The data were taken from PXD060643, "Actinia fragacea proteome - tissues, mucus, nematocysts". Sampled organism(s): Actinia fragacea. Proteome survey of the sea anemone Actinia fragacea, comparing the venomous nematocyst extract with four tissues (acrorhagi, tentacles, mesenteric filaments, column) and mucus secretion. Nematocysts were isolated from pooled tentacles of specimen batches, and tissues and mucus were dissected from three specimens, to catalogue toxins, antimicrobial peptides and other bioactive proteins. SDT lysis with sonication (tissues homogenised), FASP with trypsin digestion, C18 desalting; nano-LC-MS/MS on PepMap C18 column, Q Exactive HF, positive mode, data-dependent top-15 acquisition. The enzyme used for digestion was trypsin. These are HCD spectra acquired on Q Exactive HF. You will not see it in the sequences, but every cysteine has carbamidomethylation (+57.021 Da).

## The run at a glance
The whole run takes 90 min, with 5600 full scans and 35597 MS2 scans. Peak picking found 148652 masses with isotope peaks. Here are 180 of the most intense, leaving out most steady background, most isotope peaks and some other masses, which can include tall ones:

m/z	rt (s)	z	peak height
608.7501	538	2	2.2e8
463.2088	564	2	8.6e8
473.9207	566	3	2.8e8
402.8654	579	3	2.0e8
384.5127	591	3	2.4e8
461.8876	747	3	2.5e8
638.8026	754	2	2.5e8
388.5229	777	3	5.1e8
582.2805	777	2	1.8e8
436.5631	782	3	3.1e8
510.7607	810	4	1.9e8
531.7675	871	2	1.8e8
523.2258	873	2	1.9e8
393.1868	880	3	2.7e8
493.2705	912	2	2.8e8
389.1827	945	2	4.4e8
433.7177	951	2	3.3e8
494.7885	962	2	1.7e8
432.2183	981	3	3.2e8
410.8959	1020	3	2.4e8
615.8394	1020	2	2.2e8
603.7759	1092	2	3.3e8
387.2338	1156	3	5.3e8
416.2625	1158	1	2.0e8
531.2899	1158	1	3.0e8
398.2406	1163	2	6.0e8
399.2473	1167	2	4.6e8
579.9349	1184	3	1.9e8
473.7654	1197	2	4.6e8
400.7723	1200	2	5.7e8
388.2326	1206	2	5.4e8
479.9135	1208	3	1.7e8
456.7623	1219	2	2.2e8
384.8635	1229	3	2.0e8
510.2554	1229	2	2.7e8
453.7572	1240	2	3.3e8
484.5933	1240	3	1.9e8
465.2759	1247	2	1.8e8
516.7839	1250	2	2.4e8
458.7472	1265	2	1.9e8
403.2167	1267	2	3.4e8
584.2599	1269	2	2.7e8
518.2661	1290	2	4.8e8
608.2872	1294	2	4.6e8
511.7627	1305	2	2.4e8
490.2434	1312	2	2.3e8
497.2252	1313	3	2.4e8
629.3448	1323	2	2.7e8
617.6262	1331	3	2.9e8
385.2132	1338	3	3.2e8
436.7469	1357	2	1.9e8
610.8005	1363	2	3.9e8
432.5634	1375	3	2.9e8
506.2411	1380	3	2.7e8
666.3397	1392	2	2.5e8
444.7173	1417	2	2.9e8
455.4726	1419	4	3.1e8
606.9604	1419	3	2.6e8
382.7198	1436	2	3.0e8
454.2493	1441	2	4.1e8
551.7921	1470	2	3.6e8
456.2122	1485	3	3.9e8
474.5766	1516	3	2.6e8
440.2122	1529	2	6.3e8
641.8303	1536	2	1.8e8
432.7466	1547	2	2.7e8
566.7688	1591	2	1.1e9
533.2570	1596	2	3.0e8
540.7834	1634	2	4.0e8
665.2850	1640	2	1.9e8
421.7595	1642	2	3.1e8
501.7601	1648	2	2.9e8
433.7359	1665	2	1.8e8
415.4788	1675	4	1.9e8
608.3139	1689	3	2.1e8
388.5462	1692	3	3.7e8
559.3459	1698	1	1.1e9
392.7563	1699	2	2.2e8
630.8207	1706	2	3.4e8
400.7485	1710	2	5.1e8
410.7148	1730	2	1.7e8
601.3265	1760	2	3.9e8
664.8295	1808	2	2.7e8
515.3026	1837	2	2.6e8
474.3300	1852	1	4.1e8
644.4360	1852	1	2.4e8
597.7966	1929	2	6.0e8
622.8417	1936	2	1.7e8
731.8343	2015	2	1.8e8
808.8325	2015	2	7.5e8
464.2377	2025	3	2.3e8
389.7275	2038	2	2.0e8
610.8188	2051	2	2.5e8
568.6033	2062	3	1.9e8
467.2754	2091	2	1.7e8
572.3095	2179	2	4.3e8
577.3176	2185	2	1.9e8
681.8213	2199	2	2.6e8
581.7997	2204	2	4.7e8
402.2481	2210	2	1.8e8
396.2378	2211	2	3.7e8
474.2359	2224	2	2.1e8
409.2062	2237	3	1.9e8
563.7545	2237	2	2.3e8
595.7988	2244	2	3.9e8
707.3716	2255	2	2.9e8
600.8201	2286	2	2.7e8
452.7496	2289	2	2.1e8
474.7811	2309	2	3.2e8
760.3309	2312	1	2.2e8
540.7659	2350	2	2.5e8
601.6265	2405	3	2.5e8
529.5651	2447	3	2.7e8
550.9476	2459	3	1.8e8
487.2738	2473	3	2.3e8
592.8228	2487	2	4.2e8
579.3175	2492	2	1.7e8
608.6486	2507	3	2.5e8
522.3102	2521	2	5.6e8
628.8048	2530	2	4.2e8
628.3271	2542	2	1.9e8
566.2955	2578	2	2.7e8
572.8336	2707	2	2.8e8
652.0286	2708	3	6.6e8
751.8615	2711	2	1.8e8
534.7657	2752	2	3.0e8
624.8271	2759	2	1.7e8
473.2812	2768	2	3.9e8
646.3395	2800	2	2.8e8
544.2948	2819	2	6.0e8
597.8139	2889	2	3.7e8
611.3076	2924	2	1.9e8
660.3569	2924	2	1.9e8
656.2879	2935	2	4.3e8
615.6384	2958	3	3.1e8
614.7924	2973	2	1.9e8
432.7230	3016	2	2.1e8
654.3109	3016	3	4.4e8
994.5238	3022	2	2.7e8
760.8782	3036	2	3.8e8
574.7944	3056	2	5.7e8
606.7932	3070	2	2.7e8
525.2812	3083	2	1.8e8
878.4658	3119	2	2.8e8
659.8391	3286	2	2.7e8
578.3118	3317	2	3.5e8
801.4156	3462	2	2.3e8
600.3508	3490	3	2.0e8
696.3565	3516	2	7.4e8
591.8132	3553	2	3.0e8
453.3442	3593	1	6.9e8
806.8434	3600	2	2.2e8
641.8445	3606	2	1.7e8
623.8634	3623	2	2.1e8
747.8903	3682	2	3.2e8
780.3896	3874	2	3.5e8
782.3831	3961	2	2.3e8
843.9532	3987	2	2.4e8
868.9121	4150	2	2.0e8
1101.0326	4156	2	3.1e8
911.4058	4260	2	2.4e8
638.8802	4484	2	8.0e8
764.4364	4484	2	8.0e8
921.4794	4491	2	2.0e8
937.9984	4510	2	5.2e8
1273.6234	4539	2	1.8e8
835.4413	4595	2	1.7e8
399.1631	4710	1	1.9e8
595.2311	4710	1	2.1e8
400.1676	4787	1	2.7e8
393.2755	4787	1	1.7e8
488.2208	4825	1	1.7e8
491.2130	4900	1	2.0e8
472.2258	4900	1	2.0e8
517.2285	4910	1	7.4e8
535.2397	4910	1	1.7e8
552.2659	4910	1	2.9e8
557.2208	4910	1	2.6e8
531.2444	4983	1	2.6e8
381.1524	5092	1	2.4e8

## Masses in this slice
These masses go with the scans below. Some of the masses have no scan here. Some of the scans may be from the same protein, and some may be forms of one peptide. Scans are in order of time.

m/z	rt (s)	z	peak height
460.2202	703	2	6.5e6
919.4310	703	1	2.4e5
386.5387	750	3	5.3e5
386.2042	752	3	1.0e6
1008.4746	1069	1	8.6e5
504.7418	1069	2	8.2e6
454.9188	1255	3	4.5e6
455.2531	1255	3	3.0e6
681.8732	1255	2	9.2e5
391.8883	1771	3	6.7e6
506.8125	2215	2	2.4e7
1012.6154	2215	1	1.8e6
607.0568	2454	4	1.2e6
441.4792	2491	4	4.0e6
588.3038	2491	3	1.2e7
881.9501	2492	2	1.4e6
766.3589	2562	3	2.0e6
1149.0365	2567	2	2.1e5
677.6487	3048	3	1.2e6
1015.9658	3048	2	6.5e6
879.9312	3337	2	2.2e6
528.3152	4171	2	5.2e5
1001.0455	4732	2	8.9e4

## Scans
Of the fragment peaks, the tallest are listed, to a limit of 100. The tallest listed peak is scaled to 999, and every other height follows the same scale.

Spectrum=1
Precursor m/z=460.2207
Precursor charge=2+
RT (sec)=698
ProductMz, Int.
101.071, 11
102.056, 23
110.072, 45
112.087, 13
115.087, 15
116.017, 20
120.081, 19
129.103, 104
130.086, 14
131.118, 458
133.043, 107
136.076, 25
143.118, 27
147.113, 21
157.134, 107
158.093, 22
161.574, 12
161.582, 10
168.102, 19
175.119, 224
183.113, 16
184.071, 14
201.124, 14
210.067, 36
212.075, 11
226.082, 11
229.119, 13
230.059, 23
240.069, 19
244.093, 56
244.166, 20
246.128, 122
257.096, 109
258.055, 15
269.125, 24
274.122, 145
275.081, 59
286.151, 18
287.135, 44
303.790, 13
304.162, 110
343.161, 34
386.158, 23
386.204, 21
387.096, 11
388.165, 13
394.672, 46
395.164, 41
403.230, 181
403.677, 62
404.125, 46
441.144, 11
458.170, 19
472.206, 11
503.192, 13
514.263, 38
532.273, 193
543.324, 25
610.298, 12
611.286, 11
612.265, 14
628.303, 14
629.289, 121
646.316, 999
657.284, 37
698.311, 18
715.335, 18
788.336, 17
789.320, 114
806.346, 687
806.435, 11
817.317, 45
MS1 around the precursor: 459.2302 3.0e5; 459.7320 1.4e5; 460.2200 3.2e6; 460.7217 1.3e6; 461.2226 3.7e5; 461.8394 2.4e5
Plausible peptides:
  LCNEVER	firm, 99%
Source protein: Vinculin (LOC116293823, A0A6P8HPZ5, Actinia tenebrosa)
Marked peaks: 175.119 is y(1), 304.162 is y(2), 403.230 is y(3), 532.273 is y(4), 646.316 is y(5), 806.346 is y(6), 403.677 is y(6)^2, 274.122 is b(2), 388.165 is b(3), 158.093 is y(1)-NH3, 286.151 is y(2)-H2O, 287.135 is y(2)-NH3, 386.204 is y(3)-NH3, 514.263 is y(4)-H2O, 628.303 is y(5)-H2O, 629.289 is y(5)-NH3, 788.336 is y(6)-H2O, 789.320 is y(6)-NH3, 394.672 is y(6)-H2O^2, 395.164 is y(6)-NH3^2, 246.128 is a(2), 201.124 is internal-EV-CO, 226.082 is internal-NE-H2O, 229.119 is internal-EV, 244.093 is internal-NE, 275.081 is internal-CN, 343.161 is internal-NEV, 404.125 is internal-CNE, 472.206 is internal-NEVE, 503.192 is internal-CNEV, 102.056 is immonium E, 112.087 is immonium R-NH3, 133.043 is immonium C(cam)

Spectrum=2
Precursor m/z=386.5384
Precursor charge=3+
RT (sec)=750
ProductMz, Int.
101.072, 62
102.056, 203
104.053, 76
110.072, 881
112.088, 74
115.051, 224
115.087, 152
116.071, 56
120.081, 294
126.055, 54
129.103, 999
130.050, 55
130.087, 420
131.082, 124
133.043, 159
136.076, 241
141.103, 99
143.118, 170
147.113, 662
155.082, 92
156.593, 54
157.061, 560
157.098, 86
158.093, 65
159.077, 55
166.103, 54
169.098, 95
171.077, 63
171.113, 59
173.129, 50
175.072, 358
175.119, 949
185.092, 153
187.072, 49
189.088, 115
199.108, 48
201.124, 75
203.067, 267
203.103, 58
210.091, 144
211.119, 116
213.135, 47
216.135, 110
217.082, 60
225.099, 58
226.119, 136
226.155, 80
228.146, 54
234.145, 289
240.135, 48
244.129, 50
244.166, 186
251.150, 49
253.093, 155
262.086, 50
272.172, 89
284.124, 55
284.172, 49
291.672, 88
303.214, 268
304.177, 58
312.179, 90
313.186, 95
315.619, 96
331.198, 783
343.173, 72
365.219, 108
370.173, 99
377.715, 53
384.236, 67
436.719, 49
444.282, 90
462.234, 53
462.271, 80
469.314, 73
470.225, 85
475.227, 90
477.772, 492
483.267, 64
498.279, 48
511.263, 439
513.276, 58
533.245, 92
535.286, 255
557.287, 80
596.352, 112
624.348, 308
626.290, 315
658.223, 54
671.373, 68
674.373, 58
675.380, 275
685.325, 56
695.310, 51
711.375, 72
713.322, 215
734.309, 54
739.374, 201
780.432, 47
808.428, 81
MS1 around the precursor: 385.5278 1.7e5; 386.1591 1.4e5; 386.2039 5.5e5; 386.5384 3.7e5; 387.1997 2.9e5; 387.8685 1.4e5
Plausible peptides:
  DSFIYSLPSK as its M+1 isotope	good, 90%
Source protein: Ubiquitin carboxyl-terminal hydrolase 40-like isoform X1 (LOC116298133, A0A6P8IAU0, Actinia tenebrosa)
Marked peaks: 147.113 is y(1), 234.145 is y(2), 331.198 is y(3), 166.103 is y(3)^2, 444.282 is y(4), 477.772 is y(8)^2, 203.067 is b(2), 626.290 is b(5), 713.322 is b(6), 129.103 is y(1)-H2O, 130.087 is y(1)-NH3, 216.135 is y(2)-H2O, 313.186 is y(3)-H2O, 157.098 is y(3)-H2O^2, 695.310 is b(6)-H2O, 175.072 is a(2), 685.325 is a(6), 120.081 is immonium F, 136.076 is immonium Y

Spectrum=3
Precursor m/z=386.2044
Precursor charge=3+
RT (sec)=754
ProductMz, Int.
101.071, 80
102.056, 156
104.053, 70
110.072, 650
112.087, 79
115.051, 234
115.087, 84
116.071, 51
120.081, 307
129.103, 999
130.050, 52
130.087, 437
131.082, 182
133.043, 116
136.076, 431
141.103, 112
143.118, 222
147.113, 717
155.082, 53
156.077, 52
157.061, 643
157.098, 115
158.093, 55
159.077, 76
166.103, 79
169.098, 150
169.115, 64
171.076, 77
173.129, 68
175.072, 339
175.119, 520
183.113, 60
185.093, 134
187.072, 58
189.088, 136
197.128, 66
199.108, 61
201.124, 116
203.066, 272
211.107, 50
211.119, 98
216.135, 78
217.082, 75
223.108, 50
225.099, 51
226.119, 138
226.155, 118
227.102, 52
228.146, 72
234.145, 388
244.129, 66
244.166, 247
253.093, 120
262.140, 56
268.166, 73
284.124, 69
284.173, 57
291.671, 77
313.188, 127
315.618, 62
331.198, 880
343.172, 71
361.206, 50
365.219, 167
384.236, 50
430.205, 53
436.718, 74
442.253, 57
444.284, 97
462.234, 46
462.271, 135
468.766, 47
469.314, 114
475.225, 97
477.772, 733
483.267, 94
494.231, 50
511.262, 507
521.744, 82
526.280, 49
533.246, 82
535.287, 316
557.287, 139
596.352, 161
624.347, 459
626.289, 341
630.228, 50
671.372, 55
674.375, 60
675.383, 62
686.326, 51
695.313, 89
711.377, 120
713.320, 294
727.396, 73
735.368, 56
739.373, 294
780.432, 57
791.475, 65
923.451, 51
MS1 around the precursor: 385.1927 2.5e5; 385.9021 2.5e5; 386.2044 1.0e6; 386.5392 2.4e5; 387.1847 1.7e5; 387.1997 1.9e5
Plausible peptides:
  DSFIYSLPSK	tentative, 50%
  something else	tentative, 50%
Source protein: Ubiquitin carboxyl-terminal hydrolase 40-like isoform X1 (LOC116298133, A0A6P8IAU0, Actinia tenebrosa), if the peptide is right
Marked peaks: 147.113 is y(1), 234.145 is y(2), 331.198 is y(3), 166.103 is y(3)^2, 444.284 is y(4), 477.772 is y(8)^2, 203.066 is b(2), 626.289 is b(5), 713.320 is b(6), 923.451 is b(8), 129.103 is y(1)-H2O, 130.087 is y(1)-NH3, 216.135 is y(2)-H2O, 313.188 is y(3)-H2O, 157.098 is y(3)-H2O^2, 468.766 is y(8)-H2O^2, 175.072 is a(2), 120.081 is immonium F, 136.076 is immonium Y

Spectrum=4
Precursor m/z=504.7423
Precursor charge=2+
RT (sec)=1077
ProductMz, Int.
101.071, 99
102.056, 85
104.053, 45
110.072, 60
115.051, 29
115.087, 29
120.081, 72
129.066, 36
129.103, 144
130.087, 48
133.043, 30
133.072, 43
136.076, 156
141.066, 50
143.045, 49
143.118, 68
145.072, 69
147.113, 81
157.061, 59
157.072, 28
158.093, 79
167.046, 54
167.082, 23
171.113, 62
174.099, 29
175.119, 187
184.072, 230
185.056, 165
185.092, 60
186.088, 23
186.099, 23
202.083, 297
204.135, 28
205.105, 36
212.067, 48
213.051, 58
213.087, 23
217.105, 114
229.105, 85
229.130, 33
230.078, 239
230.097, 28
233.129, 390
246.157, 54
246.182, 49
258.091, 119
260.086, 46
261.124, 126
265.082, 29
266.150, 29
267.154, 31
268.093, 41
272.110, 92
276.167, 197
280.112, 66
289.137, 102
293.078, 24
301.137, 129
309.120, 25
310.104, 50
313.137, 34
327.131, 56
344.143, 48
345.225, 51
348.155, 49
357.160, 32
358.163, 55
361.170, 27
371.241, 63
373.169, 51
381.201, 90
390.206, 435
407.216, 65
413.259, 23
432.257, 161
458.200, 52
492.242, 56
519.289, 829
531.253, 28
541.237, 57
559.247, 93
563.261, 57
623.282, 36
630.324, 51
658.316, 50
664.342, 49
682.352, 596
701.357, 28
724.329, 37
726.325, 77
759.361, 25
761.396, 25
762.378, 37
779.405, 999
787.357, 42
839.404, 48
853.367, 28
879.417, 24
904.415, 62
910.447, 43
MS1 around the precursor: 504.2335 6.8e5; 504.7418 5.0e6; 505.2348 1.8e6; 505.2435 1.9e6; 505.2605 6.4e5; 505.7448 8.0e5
Plausible peptides:
  NDPYSSVAR	firm, 99%
Source protein: Vinculin (LOC116293823, A0A6P8HPZ5, Actinia tenebrosa)
Marked peaks: 175.119 is y(1), 246.157 is y(2), 345.225 is y(3), 432.257 is y(4), 519.289 is y(5), 682.352 is y(6), 779.405 is y(7), 390.206 is y(7)^2, 230.078 is b(2), 327.131 is b(3), 158.093 is y(1)-NH3, 229.130 is y(2)-NH3, 664.342 is y(6)-H2O, 761.396 is y(7)-H2O, 762.378 is y(7)-NH3, 381.201 is y(7)-H2O^2, 212.067 is b(2)-H2O, 213.051 is b(2)-NH3, 309.120 is b(3)-H2O, 310.104 is b(3)-NH3, 202.083 is a(2), 185.092 is internal-DP-CO, 213.087 is internal-DP, 233.129 is internal-PY-CO, 261.124 is internal-PY, 348.155 is internal-PYS, 136.076 is immonium Y
Looks chimeric with: VALYCQQK (2+, m/z 505.26): 147.113 is y(1), 171.113 is b(2), 563.261 is y(4), 726.325 is y(5), 839.404 is y(6), 910.447 is y(7)

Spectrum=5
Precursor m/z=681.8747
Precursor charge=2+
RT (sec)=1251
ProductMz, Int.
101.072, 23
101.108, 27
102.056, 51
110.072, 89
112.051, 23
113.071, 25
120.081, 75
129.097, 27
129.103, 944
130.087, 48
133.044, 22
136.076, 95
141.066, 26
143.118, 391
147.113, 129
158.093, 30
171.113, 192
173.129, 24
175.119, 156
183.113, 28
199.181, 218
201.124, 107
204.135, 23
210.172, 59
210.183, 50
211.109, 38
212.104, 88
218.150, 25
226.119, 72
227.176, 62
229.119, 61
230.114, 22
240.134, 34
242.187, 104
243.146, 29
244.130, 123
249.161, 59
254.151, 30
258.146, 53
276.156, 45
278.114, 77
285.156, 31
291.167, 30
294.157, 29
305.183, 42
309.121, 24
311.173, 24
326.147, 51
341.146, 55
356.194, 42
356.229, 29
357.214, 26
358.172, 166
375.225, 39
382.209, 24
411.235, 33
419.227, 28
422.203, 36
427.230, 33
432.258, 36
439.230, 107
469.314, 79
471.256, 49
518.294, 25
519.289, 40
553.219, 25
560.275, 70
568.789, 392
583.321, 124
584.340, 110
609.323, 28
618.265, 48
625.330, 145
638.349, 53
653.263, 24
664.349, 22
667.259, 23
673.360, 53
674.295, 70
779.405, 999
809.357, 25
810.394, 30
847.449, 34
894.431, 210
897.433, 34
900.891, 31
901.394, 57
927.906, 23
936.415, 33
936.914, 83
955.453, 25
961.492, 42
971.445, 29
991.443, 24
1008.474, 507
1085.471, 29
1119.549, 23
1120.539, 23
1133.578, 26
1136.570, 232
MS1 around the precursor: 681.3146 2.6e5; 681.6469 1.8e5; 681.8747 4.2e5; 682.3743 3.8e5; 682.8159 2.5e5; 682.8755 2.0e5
Against scan 4, the neutral mass is about 354.26 Da heavier. The peaks in common include scan 4's y(1), y(4), y(5) and y(7). Moved by the same mass: scan 4's b(2) to 584.340 (b(5) here).
Plausible peptides:
  ILKNDPYSSVAR	firm, 99%
Source protein: Vinculin (LOC116293823, A0A6P8HPZ5, Actinia tenebrosa)
Marked peaks: 175.119 is y(1), 432.258 is y(4), 519.289 is y(5), 779.405 is y(7), 894.431 is y(8), 1008.474 is y(9), 1136.570 is y(10), 568.789 is y(10)^2, 625.330 is y(11)^2, 227.176 is b(2), 469.314 is b(4), 584.340 is b(5), 158.093 is y(1)-NH3, 991.443 is y(9)-NH3, 1119.549 is y(10)-NH3, 560.275 is y(10)-NH3^2, 199.181 is a(2), 673.360 is prec-NH3^2, 143.118 is internal-VA-CO, 171.113 is internal-VA, 240.134 is internal-SVA-H2O, 242.187 is internal-LK, 243.146 is internal-KN, 258.146 is internal-SVA, 356.229 is internal-LKN, 358.172 is internal-KND, 471.256 is internal-LKND, 101.108 is immonium K, 136.076 is immonium Y

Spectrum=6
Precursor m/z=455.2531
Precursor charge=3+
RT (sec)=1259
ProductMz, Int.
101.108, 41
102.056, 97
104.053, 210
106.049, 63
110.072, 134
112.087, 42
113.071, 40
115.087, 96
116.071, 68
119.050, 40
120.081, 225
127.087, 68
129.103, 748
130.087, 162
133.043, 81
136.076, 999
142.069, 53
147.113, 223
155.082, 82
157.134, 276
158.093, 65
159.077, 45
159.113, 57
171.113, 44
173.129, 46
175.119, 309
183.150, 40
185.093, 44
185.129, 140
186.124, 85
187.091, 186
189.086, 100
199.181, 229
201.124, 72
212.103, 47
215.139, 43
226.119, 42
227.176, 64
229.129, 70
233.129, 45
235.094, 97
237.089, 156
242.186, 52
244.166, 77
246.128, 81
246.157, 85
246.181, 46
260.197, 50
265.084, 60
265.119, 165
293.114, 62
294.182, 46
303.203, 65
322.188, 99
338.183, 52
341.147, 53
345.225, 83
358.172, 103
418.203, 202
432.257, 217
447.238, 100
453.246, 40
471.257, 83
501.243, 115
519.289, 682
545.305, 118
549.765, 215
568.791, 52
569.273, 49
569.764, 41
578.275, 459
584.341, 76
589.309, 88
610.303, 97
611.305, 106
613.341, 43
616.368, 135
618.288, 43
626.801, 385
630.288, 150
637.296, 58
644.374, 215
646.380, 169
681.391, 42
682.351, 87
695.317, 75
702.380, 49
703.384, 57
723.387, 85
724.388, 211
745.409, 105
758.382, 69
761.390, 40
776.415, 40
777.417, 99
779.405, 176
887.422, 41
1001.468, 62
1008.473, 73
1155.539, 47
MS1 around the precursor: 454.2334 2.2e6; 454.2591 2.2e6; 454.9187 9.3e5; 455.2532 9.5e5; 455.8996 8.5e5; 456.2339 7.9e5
Plausible peptides:
  ILKNDPYSSVAR as its M+1 isotope	firm, 99%
Source protein: Vinculin (LOC116293823, A0A6P8HPZ5, Actinia tenebrosa)
Marked peaks: 175.119 is y(1), 246.157 is y(2), 345.225 is y(3), 432.257 is y(4), 519.289 is y(5), 682.351 is y(6), 779.405 is y(7), 1008.473 is y(9), 568.791 is y(10)^2, 227.176 is b(2), 584.341 is b(5), 681.391 is b(6), 158.093 is y(1)-NH3, 229.129 is y(2)-NH3, 761.390 is y(7)-H2O, 199.181 is a(2), 358.172 is internal-KND, 471.257 is internal-LKND, 101.108 is immonium K, 112.087 is immonium R-NH3, 136.076 is immonium Y

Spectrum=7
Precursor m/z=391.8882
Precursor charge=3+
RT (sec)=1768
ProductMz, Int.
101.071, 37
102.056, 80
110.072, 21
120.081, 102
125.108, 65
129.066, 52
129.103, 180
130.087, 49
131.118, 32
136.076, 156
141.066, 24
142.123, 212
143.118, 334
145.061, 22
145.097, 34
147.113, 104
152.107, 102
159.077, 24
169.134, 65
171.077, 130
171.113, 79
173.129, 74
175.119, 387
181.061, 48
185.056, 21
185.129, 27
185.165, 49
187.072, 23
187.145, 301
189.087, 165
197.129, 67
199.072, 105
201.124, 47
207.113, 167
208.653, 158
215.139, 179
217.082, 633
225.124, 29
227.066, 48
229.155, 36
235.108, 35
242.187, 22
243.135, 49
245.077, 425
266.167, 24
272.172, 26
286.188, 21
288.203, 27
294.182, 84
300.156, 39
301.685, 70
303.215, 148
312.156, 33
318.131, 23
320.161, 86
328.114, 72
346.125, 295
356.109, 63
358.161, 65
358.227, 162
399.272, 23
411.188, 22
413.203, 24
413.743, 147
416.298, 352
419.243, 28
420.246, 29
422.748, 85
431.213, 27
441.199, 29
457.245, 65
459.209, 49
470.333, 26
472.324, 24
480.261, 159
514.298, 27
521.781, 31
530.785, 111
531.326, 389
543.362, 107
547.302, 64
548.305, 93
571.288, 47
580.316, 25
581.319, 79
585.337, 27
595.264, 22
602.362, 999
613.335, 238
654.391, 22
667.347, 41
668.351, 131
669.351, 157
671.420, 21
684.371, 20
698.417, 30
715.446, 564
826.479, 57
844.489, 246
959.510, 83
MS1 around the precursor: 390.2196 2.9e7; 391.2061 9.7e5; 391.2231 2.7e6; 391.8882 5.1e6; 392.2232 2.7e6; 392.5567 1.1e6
Plausible peptides:
  LTDELADLKR	firm, 99%
Source protein: Vinculin (LOC116293823, A0A6P8HPZ5, Actinia tenebrosa)
Marked peaks: 175.119 is y(1), 303.215 is y(2), 416.298 is y(3), 208.653 is y(3)^2, 531.326 is y(4), 266.167 is y(4)^2, 602.362 is y(5), 301.685 is y(5)^2, 715.446 is y(6), 358.227 is y(6)^2, 844.489 is y(7), 422.748 is y(7)^2, 959.510 is y(8), 480.261 is y(8)^2, 530.785 is y(9)^2, 215.139 is b(2), 459.209 is b(4), 286.188 is y(2)-NH3, 399.272 is y(3)-NH3, 514.298 is y(4)-NH3, 585.337 is y(5)-NH3, 698.417 is y(6)-NH3, 826.479 is y(7)-H2O, 413.743 is y(7)-H2O^2, 521.781 is y(9)-H2O^2, 197.129 is b(2)-H2O, 312.156 is b(3)-H2O, 441.199 is b(4)-H2O, 187.145 is a(2), 431.213 is a(4), 159.077 is internal-AD-CO, 185.129 is internal-LA, 187.072 is internal-AD, 189.087 is internal-TD-CO, 199.072 is internal-TD-H2O, 217.082 is internal-TD, 225.124 is internal-EL-H2O, 227.066 is internal-DE-H2O, 242.187 is internal-LK, 243.135 is internal-EL, 245.077 is internal-DE, 300.156 is internal-LAD, 328.114 is internal-TDE-H2O, 346.125 is internal-TDE, 358.161 is internal-DEL, 102.056 is immonium E

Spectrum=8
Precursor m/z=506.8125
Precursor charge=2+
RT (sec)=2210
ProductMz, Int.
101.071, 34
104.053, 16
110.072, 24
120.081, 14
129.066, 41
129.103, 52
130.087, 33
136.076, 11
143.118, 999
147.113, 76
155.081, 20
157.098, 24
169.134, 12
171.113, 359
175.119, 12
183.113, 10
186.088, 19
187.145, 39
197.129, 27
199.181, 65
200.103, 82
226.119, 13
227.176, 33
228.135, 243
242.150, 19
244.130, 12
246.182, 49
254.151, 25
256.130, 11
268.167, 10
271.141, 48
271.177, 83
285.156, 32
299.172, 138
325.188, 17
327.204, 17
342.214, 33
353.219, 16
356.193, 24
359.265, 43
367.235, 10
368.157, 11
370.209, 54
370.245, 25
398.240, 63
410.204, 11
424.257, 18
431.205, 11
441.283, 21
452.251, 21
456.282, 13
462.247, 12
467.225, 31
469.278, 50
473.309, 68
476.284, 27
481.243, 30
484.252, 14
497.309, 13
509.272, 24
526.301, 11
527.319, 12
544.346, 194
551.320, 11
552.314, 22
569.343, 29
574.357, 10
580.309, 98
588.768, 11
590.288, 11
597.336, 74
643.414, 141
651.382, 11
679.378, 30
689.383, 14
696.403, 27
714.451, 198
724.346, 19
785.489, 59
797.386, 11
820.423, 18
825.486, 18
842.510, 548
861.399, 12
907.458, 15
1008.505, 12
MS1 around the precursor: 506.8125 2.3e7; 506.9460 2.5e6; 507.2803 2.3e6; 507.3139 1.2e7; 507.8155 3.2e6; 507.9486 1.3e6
Plausible peptides:
  AVGAAVANLVK	firm, 99%
Source protein: Vinculin (LOC116293823, A0A6P8HPZ5, Actinia tenebrosa)
Marked peaks: 147.113 is y(1), 246.182 is y(2), 359.265 is y(3), 473.309 is y(4), 544.346 is y(5), 643.414 is y(6), 714.451 is y(7), 785.489 is y(8), 842.510 is y(9), 171.113 is b(2), 228.135 is b(3), 299.172 is b(4), 370.209 is b(5), 469.278 is b(6), 129.103 is y(1)-H2O, 130.087 is y(1)-NH3, 456.282 is y(4)-NH3, 527.319 is y(5)-NH3, 825.486 is y(9)-NH3, 143.118 is a(2), 271.177 is a(4), 342.214 is a(5), 441.283 is a(6), 101.071 is internal-GA-CO, 129.066 is internal-GA, 157.098 is internal-VG, 186.088 is internal-AN, 200.103 is internal-GAA, 242.150 is internal-AAV, 285.156 is internal-VAN, 327.204 is internal-NLV, 356.193 is internal-AVAN, 398.240 is internal-VANL
Looks chimeric with: ILIGNTSMDADKIK (3+, m/z 506.95): 227.176 is b(2), 574.357 is y(5), 689.383 is y(6), 820.423 is y(7), 907.458 is y(8), 1008.505 is y(9)

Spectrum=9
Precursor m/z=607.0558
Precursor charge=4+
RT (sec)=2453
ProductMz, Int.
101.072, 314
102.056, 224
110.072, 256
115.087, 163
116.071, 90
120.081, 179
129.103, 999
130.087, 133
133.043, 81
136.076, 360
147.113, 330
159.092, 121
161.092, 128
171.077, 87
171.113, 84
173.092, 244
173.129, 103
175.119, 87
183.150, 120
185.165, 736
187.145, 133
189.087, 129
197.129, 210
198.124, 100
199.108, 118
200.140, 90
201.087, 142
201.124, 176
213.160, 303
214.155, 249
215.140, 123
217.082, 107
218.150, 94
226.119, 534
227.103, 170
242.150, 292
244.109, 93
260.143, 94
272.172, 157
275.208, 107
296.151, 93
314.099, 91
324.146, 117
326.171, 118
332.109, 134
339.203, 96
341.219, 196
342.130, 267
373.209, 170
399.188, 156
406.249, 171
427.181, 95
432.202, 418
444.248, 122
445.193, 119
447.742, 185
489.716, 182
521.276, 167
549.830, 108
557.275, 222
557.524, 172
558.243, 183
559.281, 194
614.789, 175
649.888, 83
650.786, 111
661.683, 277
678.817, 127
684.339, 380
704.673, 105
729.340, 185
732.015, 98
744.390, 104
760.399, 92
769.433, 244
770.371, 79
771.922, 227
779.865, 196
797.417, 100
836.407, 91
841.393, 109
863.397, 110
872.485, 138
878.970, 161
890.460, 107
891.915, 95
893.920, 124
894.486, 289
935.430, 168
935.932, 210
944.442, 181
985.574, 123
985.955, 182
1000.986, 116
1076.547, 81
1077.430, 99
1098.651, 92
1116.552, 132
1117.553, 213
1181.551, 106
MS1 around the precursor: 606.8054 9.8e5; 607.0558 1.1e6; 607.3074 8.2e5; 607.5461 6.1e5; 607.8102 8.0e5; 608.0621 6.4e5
Plausible peptides:
  VLQLTSTEENKGDDPLYDMKK as its M+1 isotope	firm, 99%
Source protein: Vinculin (LOC116293823, A0A6P8HPZ5, Actinia tenebrosa)
Marked peaks: 147.113 is y(1), 275.208 is y(2), 406.249 is y(3), 521.276 is y(4), 684.339 is y(5), 797.417 is y(6), 447.742 is y(7)^2, 1181.551 is y(10), 841.393 is y(14)^2, 891.915 is y(15)^2, 935.430 is y(16)^2, 985.955 is y(17)^2, 213.160 is b(2), 341.219 is b(3), 129.103 is y(1)-H2O, 130.087 is y(1)-NH3, 1000.986 is b(18)-H2O^2, 185.165 is a(2), 326.171 is internal-DPL, 101.072 is immonium Q, 102.056 is immonium E, 136.076 is immonium Y, 935.932 is y(16)^2+i

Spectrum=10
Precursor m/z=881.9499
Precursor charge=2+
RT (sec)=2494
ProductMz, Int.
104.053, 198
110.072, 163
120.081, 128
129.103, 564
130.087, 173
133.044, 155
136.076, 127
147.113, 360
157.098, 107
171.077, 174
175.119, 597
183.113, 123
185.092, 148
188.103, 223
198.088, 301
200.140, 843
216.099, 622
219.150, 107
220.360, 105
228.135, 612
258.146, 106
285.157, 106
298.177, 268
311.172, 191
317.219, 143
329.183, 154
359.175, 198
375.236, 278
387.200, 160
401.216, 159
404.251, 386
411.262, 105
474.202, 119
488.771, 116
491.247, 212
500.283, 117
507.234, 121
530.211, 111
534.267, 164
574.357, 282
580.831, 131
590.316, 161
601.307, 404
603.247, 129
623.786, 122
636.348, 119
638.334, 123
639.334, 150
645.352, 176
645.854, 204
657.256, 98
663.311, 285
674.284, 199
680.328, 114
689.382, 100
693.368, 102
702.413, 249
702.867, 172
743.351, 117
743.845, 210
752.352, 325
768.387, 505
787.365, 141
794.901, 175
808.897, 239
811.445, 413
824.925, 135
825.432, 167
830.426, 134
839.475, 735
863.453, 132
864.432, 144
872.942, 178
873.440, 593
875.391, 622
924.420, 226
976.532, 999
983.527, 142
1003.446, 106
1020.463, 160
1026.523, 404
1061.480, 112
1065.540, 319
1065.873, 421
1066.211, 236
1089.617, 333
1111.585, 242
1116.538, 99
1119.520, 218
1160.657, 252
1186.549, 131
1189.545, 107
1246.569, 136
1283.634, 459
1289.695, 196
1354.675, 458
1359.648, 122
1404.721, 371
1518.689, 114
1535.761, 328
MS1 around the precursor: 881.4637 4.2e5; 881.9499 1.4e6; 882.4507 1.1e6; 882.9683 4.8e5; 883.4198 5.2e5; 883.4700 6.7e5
Plausible peptides:
  NLMDEAIHHQGISGIK	firm, 99%
Source protein: Vinculin (LOC116293823, A0A6P8HPZ5, Actinia tenebrosa)
Marked peaks: 147.113 is y(1), 317.219 is y(3), 404.251 is y(4), 574.357 is y(6), 702.413 is y(7), 839.475 is y(8), 976.532 is y(9), 488.771 is y(9)^2, 1089.617 is y(10), 1160.657 is y(11), 580.831 is y(11)^2, 1289.695 is y(12), 645.352 is y(12)^2, 1404.721 is y(13), 702.867 is y(13)^2, 1535.761 is y(14), 768.387 is y(14)^2, 824.925 is y(15)^2, 228.135 is b(2), 359.175 is b(3), 474.202 is b(4), 603.247 is b(5), 674.284 is b(6), 787.365 is b(7), 924.420 is b(8), 1061.480 is b(9), 1189.545 is b(10), 1246.569 is b(11), 623.786 is b(11)^2, 1359.648 is b(12), 680.328 is b(12)^2, 752.352 is b(14)^2, 808.897 is b(15)^2, 129.103 is y(1)-H2O, 130.087 is y(1)-NH3, 636.348 is y(12)-H2O^2, 657.256 is b(6)-NH3, 743.351 is b(14)-H2O^2, 743.845 is b(14)-NH3^2, 200.140 is a(2), 872.942 is prec-H2O^2, 873.440 is prec-NH3^2, 258.146 is internal-GIS, 104.053 is immonium M, 110.072 is immonium H, 645.854 is y(12)^2+i, 825.432 is y(15)^2+i

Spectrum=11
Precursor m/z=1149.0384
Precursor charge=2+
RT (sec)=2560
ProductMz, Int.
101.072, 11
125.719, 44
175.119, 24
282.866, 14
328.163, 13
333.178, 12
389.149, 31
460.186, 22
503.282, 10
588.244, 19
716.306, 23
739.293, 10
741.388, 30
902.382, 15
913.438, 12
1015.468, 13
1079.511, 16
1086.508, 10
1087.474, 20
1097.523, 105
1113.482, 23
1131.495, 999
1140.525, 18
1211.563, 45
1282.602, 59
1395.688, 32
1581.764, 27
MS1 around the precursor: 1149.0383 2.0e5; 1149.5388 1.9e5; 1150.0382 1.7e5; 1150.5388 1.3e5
Plausible peptides:
  MEQAQQWLANPSGDHTGLGEK	firm, 99%
Source protein: Vinculin (LOC116293823, A0A6P8HPZ5, Actinia tenebrosa)
Marked peaks: 333.178 is y(3), 503.282 is y(5), 741.388 is y(7), 913.438 is y(9), 1097.523 is y(11), 1211.563 is y(12), 1282.602 is y(13), 1395.688 is y(14), 1581.764 is y(15), 389.149 is b(3), 460.186 is b(4), 588.244 is b(5), 716.306 is b(6), 902.382 is b(7), 1015.468 is b(8), 1086.508 is b(9), 1079.511 is y(11)-H2O, 1140.525 is prec-NH3^2, 328.163 is internal-QAQ, 101.072 is immonium Q

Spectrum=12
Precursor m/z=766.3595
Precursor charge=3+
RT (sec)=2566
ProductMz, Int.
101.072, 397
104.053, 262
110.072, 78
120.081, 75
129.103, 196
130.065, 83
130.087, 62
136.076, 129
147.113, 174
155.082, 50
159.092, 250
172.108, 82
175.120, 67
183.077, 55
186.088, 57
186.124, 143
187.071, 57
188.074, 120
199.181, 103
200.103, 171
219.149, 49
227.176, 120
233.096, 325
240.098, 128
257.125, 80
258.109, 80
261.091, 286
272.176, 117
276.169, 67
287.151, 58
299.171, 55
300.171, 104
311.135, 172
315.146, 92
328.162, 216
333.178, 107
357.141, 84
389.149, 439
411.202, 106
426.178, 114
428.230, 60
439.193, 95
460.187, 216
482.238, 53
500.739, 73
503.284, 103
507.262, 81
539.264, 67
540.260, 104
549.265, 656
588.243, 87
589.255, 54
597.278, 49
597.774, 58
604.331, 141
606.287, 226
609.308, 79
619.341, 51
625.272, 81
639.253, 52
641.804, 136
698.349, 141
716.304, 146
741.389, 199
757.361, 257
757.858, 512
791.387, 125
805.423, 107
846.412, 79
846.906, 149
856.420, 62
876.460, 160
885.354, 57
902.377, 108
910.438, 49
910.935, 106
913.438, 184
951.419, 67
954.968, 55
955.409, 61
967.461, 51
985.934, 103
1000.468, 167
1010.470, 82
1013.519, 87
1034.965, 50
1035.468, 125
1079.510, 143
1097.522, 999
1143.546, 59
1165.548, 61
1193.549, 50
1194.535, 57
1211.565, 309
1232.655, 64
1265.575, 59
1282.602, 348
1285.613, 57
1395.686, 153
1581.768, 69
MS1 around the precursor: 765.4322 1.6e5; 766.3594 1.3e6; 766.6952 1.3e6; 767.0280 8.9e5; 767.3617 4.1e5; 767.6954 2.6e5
Same neutral mass as scan 11, at another charge and at about the same time. Recurring here: that scan's y(5), y(7), y(9), y(11), y(12), y(13), y(14) and y(15).
Plausible peptides:
  MEQAQQWLANPSGDHTGLGEK	firm, 99%
Source protein: Vinculin (LOC116293823, A0A6P8HPZ5, Actinia tenebrosa)
Marked peaks: 147.113 is y(1), 333.178 is y(3), 503.284 is y(5), 604.331 is y(6), 741.389 is y(7), 856.420 is y(8), 913.438 is y(9), 1000.468 is y(10), 500.739 is y(10)^2, 1097.522 is y(11), 549.265 is y(11)^2, 1211.565 is y(12), 606.287 is y(12)^2, 1282.602 is y(13), 641.804 is y(13)^2, 1395.686 is y(14), 698.349 is y(14)^2, 1581.768 is y(15), 791.387 is y(15)^2, 954.968 is y(18)^2, 261.091 is b(2), 389.149 is b(3), 460.187 is b(4), 588.243 is b(5), 716.304 is b(6), 902.377 is b(7), 129.103 is y(1)-H2O, 130.087 is y(1)-NH3, 1079.510 is y(11)-H2O, 540.260 is y(11)-H2O^2, 1193.549 is y(12)-H2O, 1194.535 is y(12)-NH3, 597.278 is y(12)-H2O^2, 597.774 is y(12)-NH3^2, 1265.575 is y(13)-NH3, 846.412 is y(16)-H2O^2, 846.906 is y(16)-NH3^2, 910.438 is y(17)-H2O^2, 910.935 is y(17)-NH3^2, 885.354 is b(7)-NH3, 233.096 is a(2), 172.108 is internal-QA-CO, 186.088 is internal-AN, 187.071 is internal-GE, 200.103 is internal-QA, 240.098 is internal-EQ-H2O, 257.125 is internal-QQ, 258.109 is internal-EQ, 272.176 is internal-WL-CO, 287.151 is internal-QW-CO, 299.171 is internal-LAN, 300.171 is internal-WL, 315.146 is internal-QW, 328.162 is internal-QAQ, 357.141 is internal-PSGD, 428.230 is internal-QWL, 101.072 is immonium Q, 104.053 is immonium M, 110.072 is immonium H, 159.092 is immonium W

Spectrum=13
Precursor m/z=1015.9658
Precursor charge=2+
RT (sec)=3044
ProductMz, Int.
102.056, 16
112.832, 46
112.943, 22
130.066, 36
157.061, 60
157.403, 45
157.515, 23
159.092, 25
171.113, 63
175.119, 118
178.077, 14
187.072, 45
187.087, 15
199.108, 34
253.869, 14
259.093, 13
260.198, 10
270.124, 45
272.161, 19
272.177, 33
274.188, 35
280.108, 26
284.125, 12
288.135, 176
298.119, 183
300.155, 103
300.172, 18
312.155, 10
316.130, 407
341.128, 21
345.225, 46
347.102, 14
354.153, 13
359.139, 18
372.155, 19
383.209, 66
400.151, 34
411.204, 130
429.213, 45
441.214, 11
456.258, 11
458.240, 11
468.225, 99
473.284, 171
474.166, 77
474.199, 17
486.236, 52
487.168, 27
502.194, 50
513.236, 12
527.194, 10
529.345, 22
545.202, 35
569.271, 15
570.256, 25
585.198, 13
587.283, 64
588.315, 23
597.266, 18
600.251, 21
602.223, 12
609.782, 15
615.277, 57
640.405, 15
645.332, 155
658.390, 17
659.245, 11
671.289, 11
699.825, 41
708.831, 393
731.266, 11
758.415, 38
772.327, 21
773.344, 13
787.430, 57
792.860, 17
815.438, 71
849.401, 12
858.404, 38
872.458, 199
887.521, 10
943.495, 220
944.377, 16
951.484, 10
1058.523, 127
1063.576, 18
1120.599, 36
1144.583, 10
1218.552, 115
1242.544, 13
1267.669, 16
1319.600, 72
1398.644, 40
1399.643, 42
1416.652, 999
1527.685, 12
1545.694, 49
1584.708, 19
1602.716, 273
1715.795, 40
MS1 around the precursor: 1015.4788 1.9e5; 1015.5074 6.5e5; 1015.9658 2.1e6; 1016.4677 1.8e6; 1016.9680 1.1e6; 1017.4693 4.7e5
Plausible peptides:
  EWIGEPTCDAGGLGDQAVR	firm, 99%
Source protein: Vinculin (LOC116293823, A0A6P8HPZ5, Actinia tenebrosa)
Marked peaks: 175.119 is y(1), 274.188 is y(2), 345.225 is y(3), 473.284 is y(4), 588.315 is y(5), 645.332 is y(6), 758.415 is y(7), 815.438 is y(8), 872.458 is y(9), 943.495 is y(10), 1058.523 is y(11), 1218.552 is y(12), 609.782 is y(12)^2, 1319.600 is y(13), 1416.652 is y(14), 708.831 is y(14)^2, 1545.694 is y(15), 773.344 is y(15)^2, 1602.716 is y(16), 1715.795 is y(17), 858.404 is y(17)^2, 316.130 is b(2), 429.213 is b(3), 486.236 is b(4), 615.277 is b(5), 456.258 is y(4)-NH3, 1398.644 is y(14)-H2O, 699.825 is y(14)-H2O^2, 1527.685 is y(15)-H2O, 1584.708 is y(16)-H2O, 792.860 is y(16)-H2O^2, 849.401 is y(17)-H2O^2, 298.119 is b(2)-H2O, 411.204 is b(3)-H2O, 468.225 is b(4)-H2O, 597.266 is b(5)-H2O, 102.056 is a(1), 288.135 is a(2), 458.240 is a(4), 587.283 is a(5), 171.113 is internal-IG, 187.072 is internal-GE, 199.108 is internal-PT, 272.177 is internal-WI-CO, 284.125 is internal-GEP, 300.155 is internal-IGE, 300.172 is internal-WI, 341.128 is internal-PTC-H2O, 347.102 is internal-CDA, 359.139 is internal-PTC, 474.166 is internal-PTCD, 545.202 is internal-PTCDA, 602.223 is internal-PTCDAG, 159.092 is immonium W, 1399.643 is y(14)-H2O+i

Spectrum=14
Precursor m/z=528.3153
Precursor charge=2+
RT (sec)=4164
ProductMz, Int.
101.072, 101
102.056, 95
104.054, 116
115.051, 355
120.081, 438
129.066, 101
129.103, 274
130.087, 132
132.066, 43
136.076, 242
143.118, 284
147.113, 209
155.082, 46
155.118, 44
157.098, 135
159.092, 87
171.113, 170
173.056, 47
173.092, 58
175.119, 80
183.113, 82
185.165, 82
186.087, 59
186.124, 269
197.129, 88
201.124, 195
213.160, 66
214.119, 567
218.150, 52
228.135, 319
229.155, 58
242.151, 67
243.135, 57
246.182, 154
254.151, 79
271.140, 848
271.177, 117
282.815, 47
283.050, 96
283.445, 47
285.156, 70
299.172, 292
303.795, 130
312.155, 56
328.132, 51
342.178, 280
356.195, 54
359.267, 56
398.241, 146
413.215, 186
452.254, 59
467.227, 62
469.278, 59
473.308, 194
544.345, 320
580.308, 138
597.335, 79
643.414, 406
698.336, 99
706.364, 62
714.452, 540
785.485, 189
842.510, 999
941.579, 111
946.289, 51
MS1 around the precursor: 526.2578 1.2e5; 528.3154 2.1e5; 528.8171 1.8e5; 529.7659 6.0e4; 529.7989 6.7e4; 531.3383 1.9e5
Relative to scan 8, the neutral mass is about 43.01 Da heavier. The peaks in common include that scan's y(2), y(3), y(4), y(5), y(6), y(7), y(8) and y(9). Moved by the same mass: that scan's b(2) to 214.119, b(3) to 271.140, b(4) to 342.178, b(5) to 413.215.
Plausible peptides:
  [Carbamyl]-AVGAAVANLVK	good, 90%
Source protein: Vinculin (LOC116293823, A0A6P8HPZ5, Actinia tenebrosa)
Marked peaks: 147.113 is y(1), 246.182 is y(2), 359.267 is y(3), 473.308 is y(4), 544.345 is y(5), 643.414 is y(6), 714.452 is y(7), 785.485 is y(8), 842.510 is y(9), 941.579 is y(10), 115.051 is b(1), 214.119 is b(2), 271.140 is b(3), 342.178 is b(4), 413.215 is b(5), 129.103 is y(1)-H2O, 130.087 is y(1)-NH3, 229.155 is y(2)-NH3, 186.124 is a(2), 101.072 is internal-GA-CO, 129.066 is internal-GA, 143.118 is internal-AV-CO, 157.098 is internal-VG, 171.113 is internal-AV, 185.165 is internal-LV-CO, 186.087 is internal-AN, 213.160 is internal-LV, 228.135 is internal-NL, 242.151 is internal-AAV, 285.156 is internal-VAN, 299.172 is internal-ANL, 356.195 is internal-AVAN, 398.241 is internal-VANL

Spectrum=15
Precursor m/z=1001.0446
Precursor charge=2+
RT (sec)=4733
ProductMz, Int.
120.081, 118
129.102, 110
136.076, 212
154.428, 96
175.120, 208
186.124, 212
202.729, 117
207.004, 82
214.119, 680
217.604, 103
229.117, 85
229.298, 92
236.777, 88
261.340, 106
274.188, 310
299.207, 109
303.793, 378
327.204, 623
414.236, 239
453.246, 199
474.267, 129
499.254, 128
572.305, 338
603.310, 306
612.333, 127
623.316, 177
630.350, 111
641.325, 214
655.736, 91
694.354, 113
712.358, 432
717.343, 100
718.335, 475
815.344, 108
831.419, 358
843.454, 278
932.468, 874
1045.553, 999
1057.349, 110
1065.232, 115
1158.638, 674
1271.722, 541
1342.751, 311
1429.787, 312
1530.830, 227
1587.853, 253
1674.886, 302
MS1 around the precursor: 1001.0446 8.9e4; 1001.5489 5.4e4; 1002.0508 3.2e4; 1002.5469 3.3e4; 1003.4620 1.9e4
Plausible peptides:
  [Carbamyl]-GILSGTSALLLTLDEAEVR	good, 85%
  something else	speculative, 15%
Source protein: Vinculin (LOC116293823, A0A6P8HPZ5, Actinia tenebrosa)
Marked peaks: 175.120 is y(1), 274.188 is y(2), 474.267 is y(4), 603.310 is y(5), 718.335 is y(6), 831.419 is y(7), 932.468 is y(8), 1045.553 is y(9), 1158.638 is y(10), 1271.722 is y(11), 1342.751 is y(12), 1429.787 is y(13), 1530.830 is y(14), 1587.853 is y(15), 1674.886 is y(16), 214.119 is b(2), 327.204 is b(3), 414.236 is b(4), 572.305 is b(6), 843.454 is b(9), 453.246 is b(5)-H2O, 641.325 is b(7)-H2O, 712.358 is b(8)-H2O, 186.124 is a(2), 299.207 is a(3), 229.117 is internal-LD

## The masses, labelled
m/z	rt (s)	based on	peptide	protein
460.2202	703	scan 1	LCNEVER	Vinculin (A0A6P8HPZ5)
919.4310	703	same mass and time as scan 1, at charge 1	LCNEVER	Vinculin (A0A6P8HPZ5)
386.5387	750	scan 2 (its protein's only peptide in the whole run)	DSFIYSLPSK as its M+1 isotope	Ubiquitin carboxyl-terminal hydrolase 40-like isoform X1 (A0A6P8IAU0) (rests on one peptide)
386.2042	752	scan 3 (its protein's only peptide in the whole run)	DSFIYSLPSK (uncertain)	Ubiquitin carboxyl-terminal hydrolase 40-like isoform X1 (A0A6P8IAU0), if the peptide is right (rests on one peptide)
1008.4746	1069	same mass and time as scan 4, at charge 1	NDPYSSVAR	Vinculin (A0A6P8HPZ5)
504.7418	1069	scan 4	NDPYSSVAR	Vinculin (A0A6P8HPZ5)
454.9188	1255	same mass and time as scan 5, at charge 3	ILKNDPYSSVAR	Vinculin (A0A6P8HPZ5)
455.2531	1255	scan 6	ILKNDPYSSVAR as its M+1 isotope	Vinculin (A0A6P8HPZ5)
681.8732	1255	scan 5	ILKNDPYSSVAR	Vinculin (A0A6P8HPZ5)
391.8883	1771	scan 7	LTDELADLKR	Vinculin (A0A6P8HPZ5)
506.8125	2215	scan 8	AVGAAVANLVK	Vinculin (A0A6P8HPZ5)
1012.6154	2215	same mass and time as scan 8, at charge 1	AVGAAVANLVK	Vinculin (A0A6P8HPZ5)
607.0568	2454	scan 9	VLQLTSTEENKGDDPLYDMKK as its M+1 isotope	Vinculin (A0A6P8HPZ5)
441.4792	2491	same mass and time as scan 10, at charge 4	NLMDEAIHHQGISGIK	Vinculin (A0A6P8HPZ5)
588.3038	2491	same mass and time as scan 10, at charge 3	NLMDEAIHHQGISGIK	Vinculin (A0A6P8HPZ5)
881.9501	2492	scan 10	NLMDEAIHHQGISGIK	Vinculin (A0A6P8HPZ5)
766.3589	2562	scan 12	MEQAQQWLANPSGDHTGLGEK	Vinculin (A0A6P8HPZ5)
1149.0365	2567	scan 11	MEQAQQWLANPSGDHTGLGEK	Vinculin (A0A6P8HPZ5)
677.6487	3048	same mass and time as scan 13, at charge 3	EWIGEPTCDAGGLGDQAVR	Vinculin (A0A6P8HPZ5)
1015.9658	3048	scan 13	EWIGEPTCDAGGLGDQAVR	Vinculin (A0A6P8HPZ5)
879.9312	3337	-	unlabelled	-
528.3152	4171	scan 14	[Carbamyl]-AVGAAVANLVK	Vinculin (A0A6P8HPZ5)
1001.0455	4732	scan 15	[Carbamyl]-GILSGTSALLLTLDEAEVR	Vinculin (A0A6P8HPZ5)

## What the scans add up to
- Scans 1, 4, 5, 6, 7, 8, 9, 10, 11, 12, 13, 14 and 15: 10 peptides of Vinculin (LOC116293823, A0A6P8HPZ5, Actinia tenebrosa). These scans cover residues 45-55, 93-104, 113-131, 244-264, 278-296, 361-376, 386-406 and 433-449 of its 970 residues.